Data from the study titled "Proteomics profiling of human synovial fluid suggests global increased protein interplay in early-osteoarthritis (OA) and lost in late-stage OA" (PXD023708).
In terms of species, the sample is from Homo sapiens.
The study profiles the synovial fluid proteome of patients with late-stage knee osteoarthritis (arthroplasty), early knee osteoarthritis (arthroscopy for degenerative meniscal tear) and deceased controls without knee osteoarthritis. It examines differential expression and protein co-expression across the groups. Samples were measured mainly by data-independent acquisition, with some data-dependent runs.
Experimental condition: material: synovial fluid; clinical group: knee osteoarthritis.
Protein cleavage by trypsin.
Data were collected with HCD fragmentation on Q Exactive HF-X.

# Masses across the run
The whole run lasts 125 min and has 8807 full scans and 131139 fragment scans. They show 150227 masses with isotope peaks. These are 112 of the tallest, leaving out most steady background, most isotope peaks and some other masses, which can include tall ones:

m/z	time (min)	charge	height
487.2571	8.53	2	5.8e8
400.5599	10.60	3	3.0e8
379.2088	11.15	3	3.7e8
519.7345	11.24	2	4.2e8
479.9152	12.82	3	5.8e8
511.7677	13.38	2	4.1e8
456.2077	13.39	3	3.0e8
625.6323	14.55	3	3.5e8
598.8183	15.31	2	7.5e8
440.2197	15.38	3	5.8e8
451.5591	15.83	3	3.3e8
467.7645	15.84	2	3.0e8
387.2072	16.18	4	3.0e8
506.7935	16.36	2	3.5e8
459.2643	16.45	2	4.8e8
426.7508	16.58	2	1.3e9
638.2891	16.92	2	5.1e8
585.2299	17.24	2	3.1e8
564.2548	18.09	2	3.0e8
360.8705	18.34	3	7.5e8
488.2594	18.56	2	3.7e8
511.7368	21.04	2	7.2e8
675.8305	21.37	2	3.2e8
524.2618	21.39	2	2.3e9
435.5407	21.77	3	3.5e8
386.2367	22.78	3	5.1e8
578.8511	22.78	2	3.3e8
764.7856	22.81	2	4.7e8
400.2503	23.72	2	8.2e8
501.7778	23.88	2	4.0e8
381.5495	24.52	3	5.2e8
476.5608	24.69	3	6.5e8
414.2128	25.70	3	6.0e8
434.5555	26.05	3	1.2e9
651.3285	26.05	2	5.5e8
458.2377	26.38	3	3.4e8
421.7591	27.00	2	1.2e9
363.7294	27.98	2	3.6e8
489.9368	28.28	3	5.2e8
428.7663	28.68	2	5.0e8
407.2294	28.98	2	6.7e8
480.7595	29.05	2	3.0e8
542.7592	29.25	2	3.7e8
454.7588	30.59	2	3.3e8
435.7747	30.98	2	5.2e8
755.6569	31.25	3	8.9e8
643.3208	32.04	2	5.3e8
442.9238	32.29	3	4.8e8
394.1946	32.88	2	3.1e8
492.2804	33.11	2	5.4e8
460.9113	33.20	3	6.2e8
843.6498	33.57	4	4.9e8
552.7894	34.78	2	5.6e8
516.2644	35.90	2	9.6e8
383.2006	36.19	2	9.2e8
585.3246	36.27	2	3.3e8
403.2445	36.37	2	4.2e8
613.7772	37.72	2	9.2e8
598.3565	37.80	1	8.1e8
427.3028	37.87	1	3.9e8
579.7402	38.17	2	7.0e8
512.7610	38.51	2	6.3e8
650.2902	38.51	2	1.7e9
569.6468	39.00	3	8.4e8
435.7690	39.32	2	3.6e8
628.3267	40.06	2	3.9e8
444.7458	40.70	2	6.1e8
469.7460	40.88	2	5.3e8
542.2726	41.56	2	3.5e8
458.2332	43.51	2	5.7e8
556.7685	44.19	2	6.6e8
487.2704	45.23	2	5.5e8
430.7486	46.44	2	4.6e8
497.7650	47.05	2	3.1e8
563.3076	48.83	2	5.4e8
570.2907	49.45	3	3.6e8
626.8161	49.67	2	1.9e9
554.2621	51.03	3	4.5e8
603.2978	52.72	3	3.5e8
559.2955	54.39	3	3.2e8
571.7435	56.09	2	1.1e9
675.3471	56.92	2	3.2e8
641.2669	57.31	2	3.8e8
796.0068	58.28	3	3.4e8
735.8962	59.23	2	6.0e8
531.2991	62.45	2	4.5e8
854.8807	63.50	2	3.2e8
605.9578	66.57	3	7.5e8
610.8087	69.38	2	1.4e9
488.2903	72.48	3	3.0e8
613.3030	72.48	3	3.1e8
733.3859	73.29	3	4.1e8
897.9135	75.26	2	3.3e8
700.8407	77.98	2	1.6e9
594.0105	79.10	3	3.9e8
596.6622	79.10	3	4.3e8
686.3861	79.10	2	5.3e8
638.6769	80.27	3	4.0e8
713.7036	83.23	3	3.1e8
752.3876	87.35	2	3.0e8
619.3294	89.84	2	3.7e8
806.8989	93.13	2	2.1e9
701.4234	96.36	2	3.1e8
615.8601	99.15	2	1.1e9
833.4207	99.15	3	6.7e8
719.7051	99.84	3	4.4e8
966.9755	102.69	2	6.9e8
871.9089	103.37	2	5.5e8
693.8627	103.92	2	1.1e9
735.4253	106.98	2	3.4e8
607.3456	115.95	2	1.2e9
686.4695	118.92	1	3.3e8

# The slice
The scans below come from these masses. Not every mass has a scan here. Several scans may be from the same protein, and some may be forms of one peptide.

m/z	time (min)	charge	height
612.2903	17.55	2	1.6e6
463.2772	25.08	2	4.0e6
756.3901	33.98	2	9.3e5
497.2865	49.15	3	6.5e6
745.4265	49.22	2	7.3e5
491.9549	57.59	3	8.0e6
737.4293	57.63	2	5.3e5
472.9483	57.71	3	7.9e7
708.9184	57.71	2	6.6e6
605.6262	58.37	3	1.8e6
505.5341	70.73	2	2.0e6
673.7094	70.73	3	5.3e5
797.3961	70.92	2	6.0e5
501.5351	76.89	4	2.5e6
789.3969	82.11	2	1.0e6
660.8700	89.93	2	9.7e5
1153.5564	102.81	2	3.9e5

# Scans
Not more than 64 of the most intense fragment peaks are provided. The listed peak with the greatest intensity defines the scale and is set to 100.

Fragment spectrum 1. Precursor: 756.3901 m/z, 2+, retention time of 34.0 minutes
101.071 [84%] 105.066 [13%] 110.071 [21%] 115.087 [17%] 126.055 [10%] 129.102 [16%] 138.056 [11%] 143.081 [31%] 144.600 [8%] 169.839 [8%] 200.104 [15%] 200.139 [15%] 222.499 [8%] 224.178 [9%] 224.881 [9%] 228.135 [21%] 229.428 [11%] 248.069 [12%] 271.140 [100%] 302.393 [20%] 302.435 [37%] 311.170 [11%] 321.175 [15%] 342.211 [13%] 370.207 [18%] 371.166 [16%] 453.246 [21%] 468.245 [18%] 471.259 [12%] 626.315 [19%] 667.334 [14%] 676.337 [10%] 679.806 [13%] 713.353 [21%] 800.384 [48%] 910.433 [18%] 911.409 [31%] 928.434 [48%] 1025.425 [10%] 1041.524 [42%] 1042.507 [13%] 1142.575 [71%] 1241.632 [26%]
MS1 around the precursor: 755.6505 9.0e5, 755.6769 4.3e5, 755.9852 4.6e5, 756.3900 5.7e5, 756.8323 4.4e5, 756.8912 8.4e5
Fragment ions:
* 271.140 = b3
* 101.071 = imm. Q
* 1142.575 = y11
* 800.384 = y8
* 928.434 = y9
* 1041.524 = y10
* 143.081 = b2
* 911.409 = y9-NH3
* 1241.632 = y12
* 453.246 = b5-H2O
* 228.135 = internal-QV
* 713.353 = y7
* 626.315 = y6
* 910.433 = y9-H2O
* 370.207 = b4
* 468.245 = y4
* 115.087 = a2
* 129.102 = y1-H2O
* 321.175 = y3
* 200.104 = internal-AQ
* 200.139 = internal-QV-CO
* 342.211 = a4
* 471.259 = b5
* 676.337 = y13-H2O++
Candidate: AAQVTIQSSGTFSSK, 99%

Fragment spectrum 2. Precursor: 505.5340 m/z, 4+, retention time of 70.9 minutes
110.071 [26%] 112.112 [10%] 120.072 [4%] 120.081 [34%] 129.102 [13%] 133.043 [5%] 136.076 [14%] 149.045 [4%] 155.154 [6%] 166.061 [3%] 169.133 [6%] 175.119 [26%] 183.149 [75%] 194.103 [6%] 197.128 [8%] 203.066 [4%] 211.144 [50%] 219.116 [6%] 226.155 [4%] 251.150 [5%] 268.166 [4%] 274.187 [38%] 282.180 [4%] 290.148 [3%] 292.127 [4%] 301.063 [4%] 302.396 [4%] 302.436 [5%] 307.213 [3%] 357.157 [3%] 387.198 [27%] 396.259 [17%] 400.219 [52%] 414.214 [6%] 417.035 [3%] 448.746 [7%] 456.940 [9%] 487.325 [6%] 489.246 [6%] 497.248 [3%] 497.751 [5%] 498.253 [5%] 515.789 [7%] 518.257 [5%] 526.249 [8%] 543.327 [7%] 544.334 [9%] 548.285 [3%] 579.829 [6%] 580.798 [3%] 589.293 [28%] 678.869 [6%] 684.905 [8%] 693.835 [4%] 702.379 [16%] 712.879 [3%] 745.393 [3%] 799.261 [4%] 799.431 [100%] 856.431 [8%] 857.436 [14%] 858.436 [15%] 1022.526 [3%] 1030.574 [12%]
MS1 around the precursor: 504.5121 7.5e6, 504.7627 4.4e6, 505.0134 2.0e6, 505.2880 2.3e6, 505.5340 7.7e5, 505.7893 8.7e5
Fragment ions:
* 400.219 = y3-NH3
* 120.081 = imm. F
* 175.119 = y1
* 1030.574 = y8
* 456.940 = y11+++
* 684.905 = y11++
* 515.789 = y8++
* 219.116 = a2
* 292.127 = internal-SGF
* 548.285 = y4
Candidate: M(+15.99)VSGFIPLKPTVK(+57.02)MLER, 35%

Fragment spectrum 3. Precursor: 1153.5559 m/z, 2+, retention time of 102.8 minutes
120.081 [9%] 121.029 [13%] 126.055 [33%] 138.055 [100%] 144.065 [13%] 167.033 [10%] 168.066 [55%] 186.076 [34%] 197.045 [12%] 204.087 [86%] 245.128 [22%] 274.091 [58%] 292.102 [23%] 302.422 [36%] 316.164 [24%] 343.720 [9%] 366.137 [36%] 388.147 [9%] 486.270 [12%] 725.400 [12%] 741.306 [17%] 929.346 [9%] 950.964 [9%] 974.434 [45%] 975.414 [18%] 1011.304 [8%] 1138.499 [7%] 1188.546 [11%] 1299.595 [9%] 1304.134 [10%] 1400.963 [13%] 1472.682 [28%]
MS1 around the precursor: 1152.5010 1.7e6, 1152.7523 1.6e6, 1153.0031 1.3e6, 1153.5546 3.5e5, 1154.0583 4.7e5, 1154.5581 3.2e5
Fragment ions:
* 974.434 = y8
* 1472.682 = y13
* 1188.546 = y10
* 950.964 = y17++
* 1299.595 = y11-NH3
* 120.081 = imm. F
* 388.147 = b3-H2O
Candidate: EEFPFALGVQTLPQTC(+57.02)DEPK, 60%

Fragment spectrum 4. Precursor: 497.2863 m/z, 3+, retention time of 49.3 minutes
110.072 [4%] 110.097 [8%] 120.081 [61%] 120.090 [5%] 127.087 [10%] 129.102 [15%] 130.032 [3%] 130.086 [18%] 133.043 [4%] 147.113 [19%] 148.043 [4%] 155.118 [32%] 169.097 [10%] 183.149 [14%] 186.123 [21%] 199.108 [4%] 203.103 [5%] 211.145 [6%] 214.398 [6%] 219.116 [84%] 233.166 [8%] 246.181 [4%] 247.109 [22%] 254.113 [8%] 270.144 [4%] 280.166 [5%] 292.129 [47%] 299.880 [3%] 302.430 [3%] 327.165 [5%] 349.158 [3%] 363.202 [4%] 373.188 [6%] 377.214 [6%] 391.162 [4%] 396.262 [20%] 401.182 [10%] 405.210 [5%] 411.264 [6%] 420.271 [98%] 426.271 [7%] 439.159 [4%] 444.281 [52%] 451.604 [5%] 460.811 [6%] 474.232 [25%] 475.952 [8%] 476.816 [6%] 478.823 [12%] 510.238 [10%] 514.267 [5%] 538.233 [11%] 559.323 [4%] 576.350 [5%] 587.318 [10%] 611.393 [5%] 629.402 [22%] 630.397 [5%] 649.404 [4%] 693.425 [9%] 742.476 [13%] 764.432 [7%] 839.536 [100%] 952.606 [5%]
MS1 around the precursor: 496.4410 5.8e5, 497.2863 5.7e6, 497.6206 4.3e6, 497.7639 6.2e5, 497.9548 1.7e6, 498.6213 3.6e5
Fragment ions:
* 839.536 = y7
* 420.271 = y7++
* 219.116 = a2
* 120.081 = imm. F
* 444.281 = y4
* 292.129 = internal-SGF
* 474.232 = b5-CH4SO
* 629.402 = y5
* 247.109 = b2
* 396.262 = internal-PLK(+57.02)
* 147.113 = y1
* 130.086 = y1-NH3
* 129.102 = y1-H2O
* 183.149 = internal-IP-CO
* 742.476 = y6
* 538.233 = b5
* 510.238 = a5
* 587.318 = b6-CH4SO
* 693.425 = internal-PLK(+57.02)PTV
* 475.952 = precursor-CH4SO+++
* 426.271 = y4-H2O
* 476.816 = y8++
* 211.145 = internal-IP
* 411.264 = y7-H2O++
* 405.210 = internal-SGFI
* 611.393 = y5-H2O
* 327.165 = b4-CH4SO
* 952.606 = y8
* 199.108 = internal-PT
* 270.144 = b3-CH4SO
* 391.162 = b4
* 246.181 = y2
Candidate: M(+15.99)VSGFIPLK(+57.02)PTVK, 90%

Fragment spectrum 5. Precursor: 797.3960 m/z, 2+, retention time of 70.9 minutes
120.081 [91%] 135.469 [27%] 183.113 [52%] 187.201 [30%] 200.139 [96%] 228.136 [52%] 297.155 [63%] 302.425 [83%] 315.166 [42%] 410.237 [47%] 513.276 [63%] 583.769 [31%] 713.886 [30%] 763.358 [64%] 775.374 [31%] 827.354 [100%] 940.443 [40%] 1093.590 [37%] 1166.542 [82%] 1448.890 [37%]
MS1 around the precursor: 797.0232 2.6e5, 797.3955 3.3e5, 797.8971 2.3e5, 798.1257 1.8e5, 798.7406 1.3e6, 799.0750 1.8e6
Fragment ions:
* 827.354 = y7
* 200.139 = a2
* 1166.542 = y10
* 763.358 = y7-CH4SO
* 297.155 = b3-H2O
* 228.136 = b2
* 410.237 = b4-H2O
* 315.166 = b3
* 940.443 = y8
* 583.769 = y10++
Candidate: QVSLPELPGEYSM(+15.99)K, 55%; or QVSLPELP(+15.99)GEYSMK, 30%
The peaks do not settle the modification site.

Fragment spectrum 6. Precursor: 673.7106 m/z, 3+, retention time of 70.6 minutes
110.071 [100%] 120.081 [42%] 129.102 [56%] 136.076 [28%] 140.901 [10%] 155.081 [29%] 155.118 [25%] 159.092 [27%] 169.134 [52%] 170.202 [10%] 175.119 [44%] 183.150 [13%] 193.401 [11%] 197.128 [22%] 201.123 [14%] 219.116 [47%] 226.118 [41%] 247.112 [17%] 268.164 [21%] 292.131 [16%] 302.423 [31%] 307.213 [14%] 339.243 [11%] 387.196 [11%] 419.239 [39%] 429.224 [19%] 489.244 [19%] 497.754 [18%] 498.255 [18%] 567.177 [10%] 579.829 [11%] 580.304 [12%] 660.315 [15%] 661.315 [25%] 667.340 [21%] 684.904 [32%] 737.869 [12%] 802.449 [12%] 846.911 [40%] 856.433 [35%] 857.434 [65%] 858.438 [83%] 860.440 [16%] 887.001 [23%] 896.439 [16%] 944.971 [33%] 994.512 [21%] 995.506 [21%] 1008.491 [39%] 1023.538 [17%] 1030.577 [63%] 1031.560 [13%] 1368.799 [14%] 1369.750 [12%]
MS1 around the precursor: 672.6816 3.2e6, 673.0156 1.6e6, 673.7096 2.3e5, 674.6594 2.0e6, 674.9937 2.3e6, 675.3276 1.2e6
Fragment ions:
* 1030.577 = y8
* 219.116 = a2
* 175.119 = y1
* 120.081 = imm. F
* 684.904 = y11++
* 887.001 = y15++
* 247.112 = b2
* 1368.799 = y11
* 579.829 = y9++
Candidate: M(+15.99)VSGFIPLKPTVK(+57.02)MLER, 30%; or M(+15.99)VSGFIPLKPTVKM(+57.02)LER, 5%
The peaks do not settle the modification site.

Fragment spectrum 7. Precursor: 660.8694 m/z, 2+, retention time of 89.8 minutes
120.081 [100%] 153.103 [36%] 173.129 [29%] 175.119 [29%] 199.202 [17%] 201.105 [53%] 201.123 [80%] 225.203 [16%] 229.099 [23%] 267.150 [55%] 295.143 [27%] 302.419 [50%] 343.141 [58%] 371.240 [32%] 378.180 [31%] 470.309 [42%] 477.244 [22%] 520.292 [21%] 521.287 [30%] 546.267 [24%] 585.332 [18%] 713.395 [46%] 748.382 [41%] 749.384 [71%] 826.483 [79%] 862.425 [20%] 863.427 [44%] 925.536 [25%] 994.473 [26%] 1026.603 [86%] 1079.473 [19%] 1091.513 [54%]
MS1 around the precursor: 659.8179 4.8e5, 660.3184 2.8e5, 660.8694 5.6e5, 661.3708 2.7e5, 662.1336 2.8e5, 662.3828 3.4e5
Fragment ions:
* 120.081 = imm. F
* 1026.603 = y9
* 201.123 = internal-TV
* 826.483 = y7
* 267.150 = a2
* 713.395 = y6
* 470.309 = y4
* 371.240 = y3
* 378.180 = b3-H2O
* 175.119 = y1
* 173.129 = internal-TV-CO
* 295.143 = b2
* 925.536 = y8
* 477.244 = b4-H2O
* 585.332 = y5
Candidate: FFTVLQDVPVR, 99%

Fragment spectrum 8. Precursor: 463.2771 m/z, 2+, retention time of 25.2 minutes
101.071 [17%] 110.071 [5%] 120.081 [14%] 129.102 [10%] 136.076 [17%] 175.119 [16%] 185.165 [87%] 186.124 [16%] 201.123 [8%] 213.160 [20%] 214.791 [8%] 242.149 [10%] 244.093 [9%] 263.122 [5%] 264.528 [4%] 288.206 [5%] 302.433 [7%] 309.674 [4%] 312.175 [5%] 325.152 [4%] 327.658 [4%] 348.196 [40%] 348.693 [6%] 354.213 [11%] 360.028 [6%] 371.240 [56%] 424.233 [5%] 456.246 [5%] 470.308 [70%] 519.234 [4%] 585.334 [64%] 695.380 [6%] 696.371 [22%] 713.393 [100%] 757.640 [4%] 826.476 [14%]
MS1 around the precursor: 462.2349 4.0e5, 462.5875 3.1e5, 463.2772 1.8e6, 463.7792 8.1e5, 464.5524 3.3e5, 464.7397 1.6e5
Relative to scan 7, the neutral mass is about 395.18 Da lighter. Shared peaks include that scan's y1, y3, y4, y5, y6 and y7.
Fragment ions:
* 713.393 = y6
* 185.165 = a2
* 470.308 = y4
* 585.334 = y5
* 371.240 = y3
* 348.196 = y6-H2O++
* 696.371 = y6-NH3
* 213.160 = b2
* 101.071 = imm. Q
* 175.119 = y1
* 826.476 = y7
* 354.213 = y3-NH3
* 242.149 = internal-LQ
* 244.093 = internal-QD
* 695.380 = y6-H2O
* 456.246 = b4
Candidate: VLQDVPVR, 99%

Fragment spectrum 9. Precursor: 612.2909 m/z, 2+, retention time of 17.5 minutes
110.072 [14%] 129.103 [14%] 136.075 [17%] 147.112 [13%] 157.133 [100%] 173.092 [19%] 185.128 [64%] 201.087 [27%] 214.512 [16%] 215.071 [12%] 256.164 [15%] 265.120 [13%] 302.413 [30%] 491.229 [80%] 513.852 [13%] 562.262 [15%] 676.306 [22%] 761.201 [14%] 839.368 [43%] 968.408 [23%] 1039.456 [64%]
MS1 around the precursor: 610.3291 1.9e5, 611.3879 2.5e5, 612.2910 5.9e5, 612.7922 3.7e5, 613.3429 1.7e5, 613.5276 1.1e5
Fragment ions:
* 157.133 = a2
* 491.229 = y4
* 1039.456 = y9
* 185.128 = b2
* 839.368 = y7
* 201.087 = internal-AE
* 968.408 = y8
* 676.306 = y6
* 173.092 = internal-AE-CO
* 136.075 = imm. Y
* 256.164 = b3
* 562.262 = y5
* 129.103 = y1-H2O
* 147.112 = y1
Candidate: AIAEYNAPC(+57.02)SK, 99%

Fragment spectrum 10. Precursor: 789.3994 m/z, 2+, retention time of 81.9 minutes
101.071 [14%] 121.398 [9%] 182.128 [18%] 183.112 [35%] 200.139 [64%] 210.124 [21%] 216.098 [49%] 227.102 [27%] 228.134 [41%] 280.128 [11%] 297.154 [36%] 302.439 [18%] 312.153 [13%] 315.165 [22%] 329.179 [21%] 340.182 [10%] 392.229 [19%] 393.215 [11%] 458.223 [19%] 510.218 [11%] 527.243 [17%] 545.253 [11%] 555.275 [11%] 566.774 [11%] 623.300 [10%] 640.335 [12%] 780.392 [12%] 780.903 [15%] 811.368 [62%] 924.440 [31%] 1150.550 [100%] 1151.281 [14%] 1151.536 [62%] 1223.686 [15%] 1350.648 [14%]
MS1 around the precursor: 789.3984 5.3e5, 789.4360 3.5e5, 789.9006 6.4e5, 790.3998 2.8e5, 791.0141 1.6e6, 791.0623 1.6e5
Fragment ions:
* 1150.550 = y10
* 200.139 = a2
* 811.368 = y7
* 228.134 = b2
* 297.154 = b3-H2O
* 924.440 = y8
* 227.102 = internal-PE
* 315.165 = b3
* 210.124 = b2-H2O
* 527.243 = y9++
* 101.071 = a1
* 1350.648 = y12
* 780.392 = precursor-H2O++
* 566.774 = y10-H2O++
* 340.182 = internal-LPE
* 623.300 = internal-PELPGE
Candidate: QVSLPELPGEYSMK, 90%

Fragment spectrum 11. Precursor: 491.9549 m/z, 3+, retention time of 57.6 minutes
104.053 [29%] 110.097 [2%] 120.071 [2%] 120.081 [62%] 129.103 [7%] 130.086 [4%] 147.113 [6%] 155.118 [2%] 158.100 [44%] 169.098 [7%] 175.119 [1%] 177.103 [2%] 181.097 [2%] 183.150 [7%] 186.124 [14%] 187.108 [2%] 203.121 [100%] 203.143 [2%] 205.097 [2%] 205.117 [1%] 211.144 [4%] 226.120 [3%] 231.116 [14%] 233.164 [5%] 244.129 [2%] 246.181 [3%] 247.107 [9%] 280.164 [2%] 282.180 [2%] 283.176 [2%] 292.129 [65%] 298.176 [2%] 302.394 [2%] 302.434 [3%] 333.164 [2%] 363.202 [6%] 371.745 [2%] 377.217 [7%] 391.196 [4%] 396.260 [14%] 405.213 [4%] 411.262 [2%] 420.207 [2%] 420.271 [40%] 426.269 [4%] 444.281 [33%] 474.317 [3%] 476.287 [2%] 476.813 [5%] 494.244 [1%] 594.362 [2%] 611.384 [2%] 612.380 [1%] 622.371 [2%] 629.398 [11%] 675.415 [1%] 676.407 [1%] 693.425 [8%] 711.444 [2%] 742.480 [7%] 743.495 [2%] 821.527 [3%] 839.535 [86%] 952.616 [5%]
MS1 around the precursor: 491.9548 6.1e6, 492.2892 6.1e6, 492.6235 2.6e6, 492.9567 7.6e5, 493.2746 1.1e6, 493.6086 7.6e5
Compared with scan 4, this peptide measures about 15.99 Da lighter. Recurring here: that scan's y2, y4, y5, y6, y7, y7++, y8 and y8++. Shifted by that mass: scan 4's b2 to 231.116.
Fragment ions:
* 203.121 = a2
* 839.535 = y7
* 292.129 = internal-SGF
* 120.081 = imm. F
* 420.271 = y7++
* 444.281 = y4
* 104.053 = imm. M
* 231.116 = b2
* 396.260 = internal-PLK(+57.02)
* 629.398 = y5
* 693.425 = internal-PLK(+57.02)PTV
* 742.480 = y6
* 183.150 = internal-IP-CO
* 129.103 = y1-H2O
* 169.098 = internal-VS-H2O
* 147.113 = y1
* 952.616 = y8
* 476.813 = y8++
* 426.269 = y4-H2O
* 130.086 = y1-NH3
* 211.144 = internal-IP
* 405.213 = internal-SGFI
* 391.196 = internal-VSGF
* 246.181 = y2
* 821.527 = y7-H2O
* 226.120 = internal-VSG-H2O
* 177.103 = internal-GF-CO
* 280.164 = internal-PTV-H2O
* 187.108 = internal-VS
* 594.362 = internal-PLK(+57.02)PT
* 411.262 = y7-H2O++
* 622.371 = y11++
* 611.384 = y5-H2O
* 244.129 = internal-VSG
* 283.176 = internal-K(+57.02)P
* 298.176 = internal-PTV
* 205.097 = internal-GF
* 371.745 = y6++
Candidate: MVSGFIPLK(+57.02)PTVK, 90%

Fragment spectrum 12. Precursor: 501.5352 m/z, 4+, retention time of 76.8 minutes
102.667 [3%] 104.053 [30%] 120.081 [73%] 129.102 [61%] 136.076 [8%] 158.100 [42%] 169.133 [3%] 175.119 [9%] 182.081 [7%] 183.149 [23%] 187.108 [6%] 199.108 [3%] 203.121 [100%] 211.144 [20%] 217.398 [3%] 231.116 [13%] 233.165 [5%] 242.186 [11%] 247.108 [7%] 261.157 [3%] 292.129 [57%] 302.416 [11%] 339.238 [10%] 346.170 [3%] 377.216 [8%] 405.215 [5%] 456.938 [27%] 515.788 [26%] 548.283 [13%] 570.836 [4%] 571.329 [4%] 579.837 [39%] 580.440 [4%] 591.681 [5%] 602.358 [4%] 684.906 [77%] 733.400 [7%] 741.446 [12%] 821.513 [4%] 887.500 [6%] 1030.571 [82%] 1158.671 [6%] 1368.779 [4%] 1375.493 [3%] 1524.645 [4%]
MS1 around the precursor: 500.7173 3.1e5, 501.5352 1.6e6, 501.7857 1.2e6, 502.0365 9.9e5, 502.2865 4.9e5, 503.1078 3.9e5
Compared with scan 11, this peptide measures about 529.27 Da heavier. The peaks in common include scan 11's b2. Shifted by that mass, divided by the ion's charge: scan 11's y5 to 1158.671 (y9 here), y7++ to 684.906 (y11++ here), y8++ to 741.446 (y12++ here).
Fragment ions:
* 203.121 = a2
* 1030.571 = y8
* 684.906 = y11++
* 120.081 = imm. F
* 292.129 = internal-SGF
* 579.837 = y9++
* 104.053 = imm. M
* 456.938 = y11+++
* 515.788 = y8++
* 183.149 = internal-IP-CO
* 211.144 = internal-IP
* 231.116 = b2
* 548.283 = y4
* 741.446 = y12++
* 242.186 = internal-LK
* 339.238 = internal-PLK
* 175.119 = y1
* 733.400 = y5
* 1158.671 = y9
* 187.108 = internal-VS
* 233.165 = internal-FI-CO
* 591.681 = y15+++
* 405.215 = internal-SGFI
* 570.836 = y9-H2O++
* 571.329 = y9-NH3++
* 199.108 = internal-PT
* 261.157 = internal-FI
Candidate: MVSGFIPLKPTVK(+57.02)MLER, 75%

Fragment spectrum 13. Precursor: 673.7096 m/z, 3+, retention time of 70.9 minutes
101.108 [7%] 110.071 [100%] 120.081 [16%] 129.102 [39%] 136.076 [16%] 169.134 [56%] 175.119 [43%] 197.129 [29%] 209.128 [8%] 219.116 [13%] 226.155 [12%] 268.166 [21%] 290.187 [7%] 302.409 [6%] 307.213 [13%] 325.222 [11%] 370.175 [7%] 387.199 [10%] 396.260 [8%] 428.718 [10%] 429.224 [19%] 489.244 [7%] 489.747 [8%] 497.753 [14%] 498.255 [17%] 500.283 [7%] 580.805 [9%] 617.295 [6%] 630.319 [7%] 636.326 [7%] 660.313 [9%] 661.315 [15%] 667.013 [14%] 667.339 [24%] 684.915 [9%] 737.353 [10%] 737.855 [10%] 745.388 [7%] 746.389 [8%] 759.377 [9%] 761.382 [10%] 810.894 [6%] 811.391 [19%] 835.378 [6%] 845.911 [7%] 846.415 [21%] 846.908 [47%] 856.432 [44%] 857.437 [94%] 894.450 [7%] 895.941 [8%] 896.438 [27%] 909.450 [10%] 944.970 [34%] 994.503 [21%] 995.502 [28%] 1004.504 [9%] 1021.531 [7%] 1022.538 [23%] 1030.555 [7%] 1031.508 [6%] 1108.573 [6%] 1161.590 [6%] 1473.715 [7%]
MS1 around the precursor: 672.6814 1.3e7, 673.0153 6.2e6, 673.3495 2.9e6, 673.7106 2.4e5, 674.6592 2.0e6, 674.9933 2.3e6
Fragment ions: none made
Candidate: none found

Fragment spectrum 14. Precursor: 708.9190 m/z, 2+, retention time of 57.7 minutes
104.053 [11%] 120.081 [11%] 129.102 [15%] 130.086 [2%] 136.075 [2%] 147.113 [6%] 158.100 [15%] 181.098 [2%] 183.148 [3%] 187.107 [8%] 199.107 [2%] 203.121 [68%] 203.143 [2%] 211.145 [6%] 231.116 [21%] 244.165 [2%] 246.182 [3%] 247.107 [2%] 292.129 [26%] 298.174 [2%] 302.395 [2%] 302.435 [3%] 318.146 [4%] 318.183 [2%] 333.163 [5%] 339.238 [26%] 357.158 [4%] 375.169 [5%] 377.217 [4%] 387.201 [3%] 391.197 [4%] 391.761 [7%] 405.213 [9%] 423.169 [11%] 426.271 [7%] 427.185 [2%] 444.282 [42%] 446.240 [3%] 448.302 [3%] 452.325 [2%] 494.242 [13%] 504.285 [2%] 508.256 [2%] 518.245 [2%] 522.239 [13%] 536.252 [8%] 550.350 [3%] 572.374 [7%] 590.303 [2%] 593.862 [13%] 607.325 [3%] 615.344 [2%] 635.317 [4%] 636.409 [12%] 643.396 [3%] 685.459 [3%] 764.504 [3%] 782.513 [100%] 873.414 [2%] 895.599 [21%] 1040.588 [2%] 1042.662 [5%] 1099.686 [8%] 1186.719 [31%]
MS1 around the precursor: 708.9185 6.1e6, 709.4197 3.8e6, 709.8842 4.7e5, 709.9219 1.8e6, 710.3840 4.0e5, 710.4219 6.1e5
Compared with scan 11, this peptide measures about 57.02 Da lighter. Recurring here: that scan's b2, y1, y2 and y4. Shifted by that mass, divided by the ion's charge: scan 11's y5 to 572.374, y6 to 685.459, y7 to 782.513, y7++ to 391.761, y8 to 895.599.
Fragment ions:
* 782.513 = y7
* 203.121 = a2
* 444.282 = y4
* 1186.719 = y11
* 292.129 = internal-SGF
* 339.238 = internal-PLK
* 231.116 = b2
* 895.599 = y8
* 129.102 = y1-H2O
* 522.239 = b5
* 593.862 = y11++
* 494.242 = a5
* 636.409 = internal-PLKPTV
* 104.053 = imm. M
* 120.081 = imm. F
* 405.213 = internal-SGFI
* 1099.686 = y10
* 187.107 = internal-VS
* 426.271 = y4-H2O
* 572.374 = y5
* 391.761 = y7++
* 211.145 = internal-IP
* 147.113 = y1
* 1042.662 = y9
* 375.169 = b4
* 357.158 = b4-H2O
* 635.317 = b6
* 318.146 = b3
* 391.197 = internal-VSGF
* 764.504 = y7-H2O
* 643.396 = y12++
* 685.459 = y6
* 550.350 = y10++
* 448.302 = y8++
* 607.325 = a6
* 246.182 = y2
* 183.148 = internal-IP-CO
* 130.086 = y1-NH3
* 318.183 = internal-GFI
* 181.098 = internal-PT-H2O
* 298.174 = internal-PTV
* 199.107 = internal-PT
* 452.325 = internal-IPLK
Candidate: MVSGFIPLKPTVK, 99%

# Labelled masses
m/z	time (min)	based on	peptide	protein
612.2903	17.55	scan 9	AIAEYNAPC(+57.02)SK	A2M
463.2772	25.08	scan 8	VLQDVPVR	A2M
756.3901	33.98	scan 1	AAQVTIQSSGTFSSK	A2M
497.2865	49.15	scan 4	M(+15.99)VSGFIPLK(+57.02)PTVK	A2M (or a close relative)
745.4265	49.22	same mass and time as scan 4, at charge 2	M(+15.99)VSGFIPLK(+57.02)PTVK	A2M (or a close relative)
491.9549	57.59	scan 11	MVSGFIPLK(+57.02)PTVK	A2M (or a close relative)
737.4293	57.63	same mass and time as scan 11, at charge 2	MVSGFIPLK(+57.02)PTVK	A2M (or a close relative)
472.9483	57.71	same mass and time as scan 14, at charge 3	MVSGFIPLKPTVK	A2M (or a close relative)
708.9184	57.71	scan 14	MVSGFIPLKPTVK	A2M (or a close relative)
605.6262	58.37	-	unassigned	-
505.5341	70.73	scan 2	M(+15.99)VSGFIPLKPTVK(+57.02)MLER (only a guess)	A2M (or a close relative), if the peptide is right
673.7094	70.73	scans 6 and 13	M(+15.99)VSGFIPLKPTVK(+57.02)MLER (only a guess)	A2M (or a close relative), if the peptide is right
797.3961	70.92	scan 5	QVSLPELPGEYSM(+15.99)K (site uncertain)	A2M
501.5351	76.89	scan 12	MVSGFIPLKPTVK(+57.02)MLER (uncertain)	A2M (or a close relative), if the peptide is right
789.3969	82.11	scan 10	QVSLPELPGEYSMK	A2M
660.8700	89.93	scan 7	FFTVLQDVPVR	A2M
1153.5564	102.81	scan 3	EEFPFALGVQTLPQTC(+57.02)DEPK (uncertain)	A2M, if the peptide is right

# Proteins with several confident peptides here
- Scans 1, 4, 5, 7, 8, 9, 10, 11 and 14: 6 peptides of Alpha-2-macroglobulin (A2M, P01023). These scans cover residues 1275-1289, 1302-1315, 1385-1397, 1430-1440 and 1459-1469 of its 1474 residues. 1 of the peptides could also come from a close relative. Scans 2, 3, 6 and 12 may belong here too.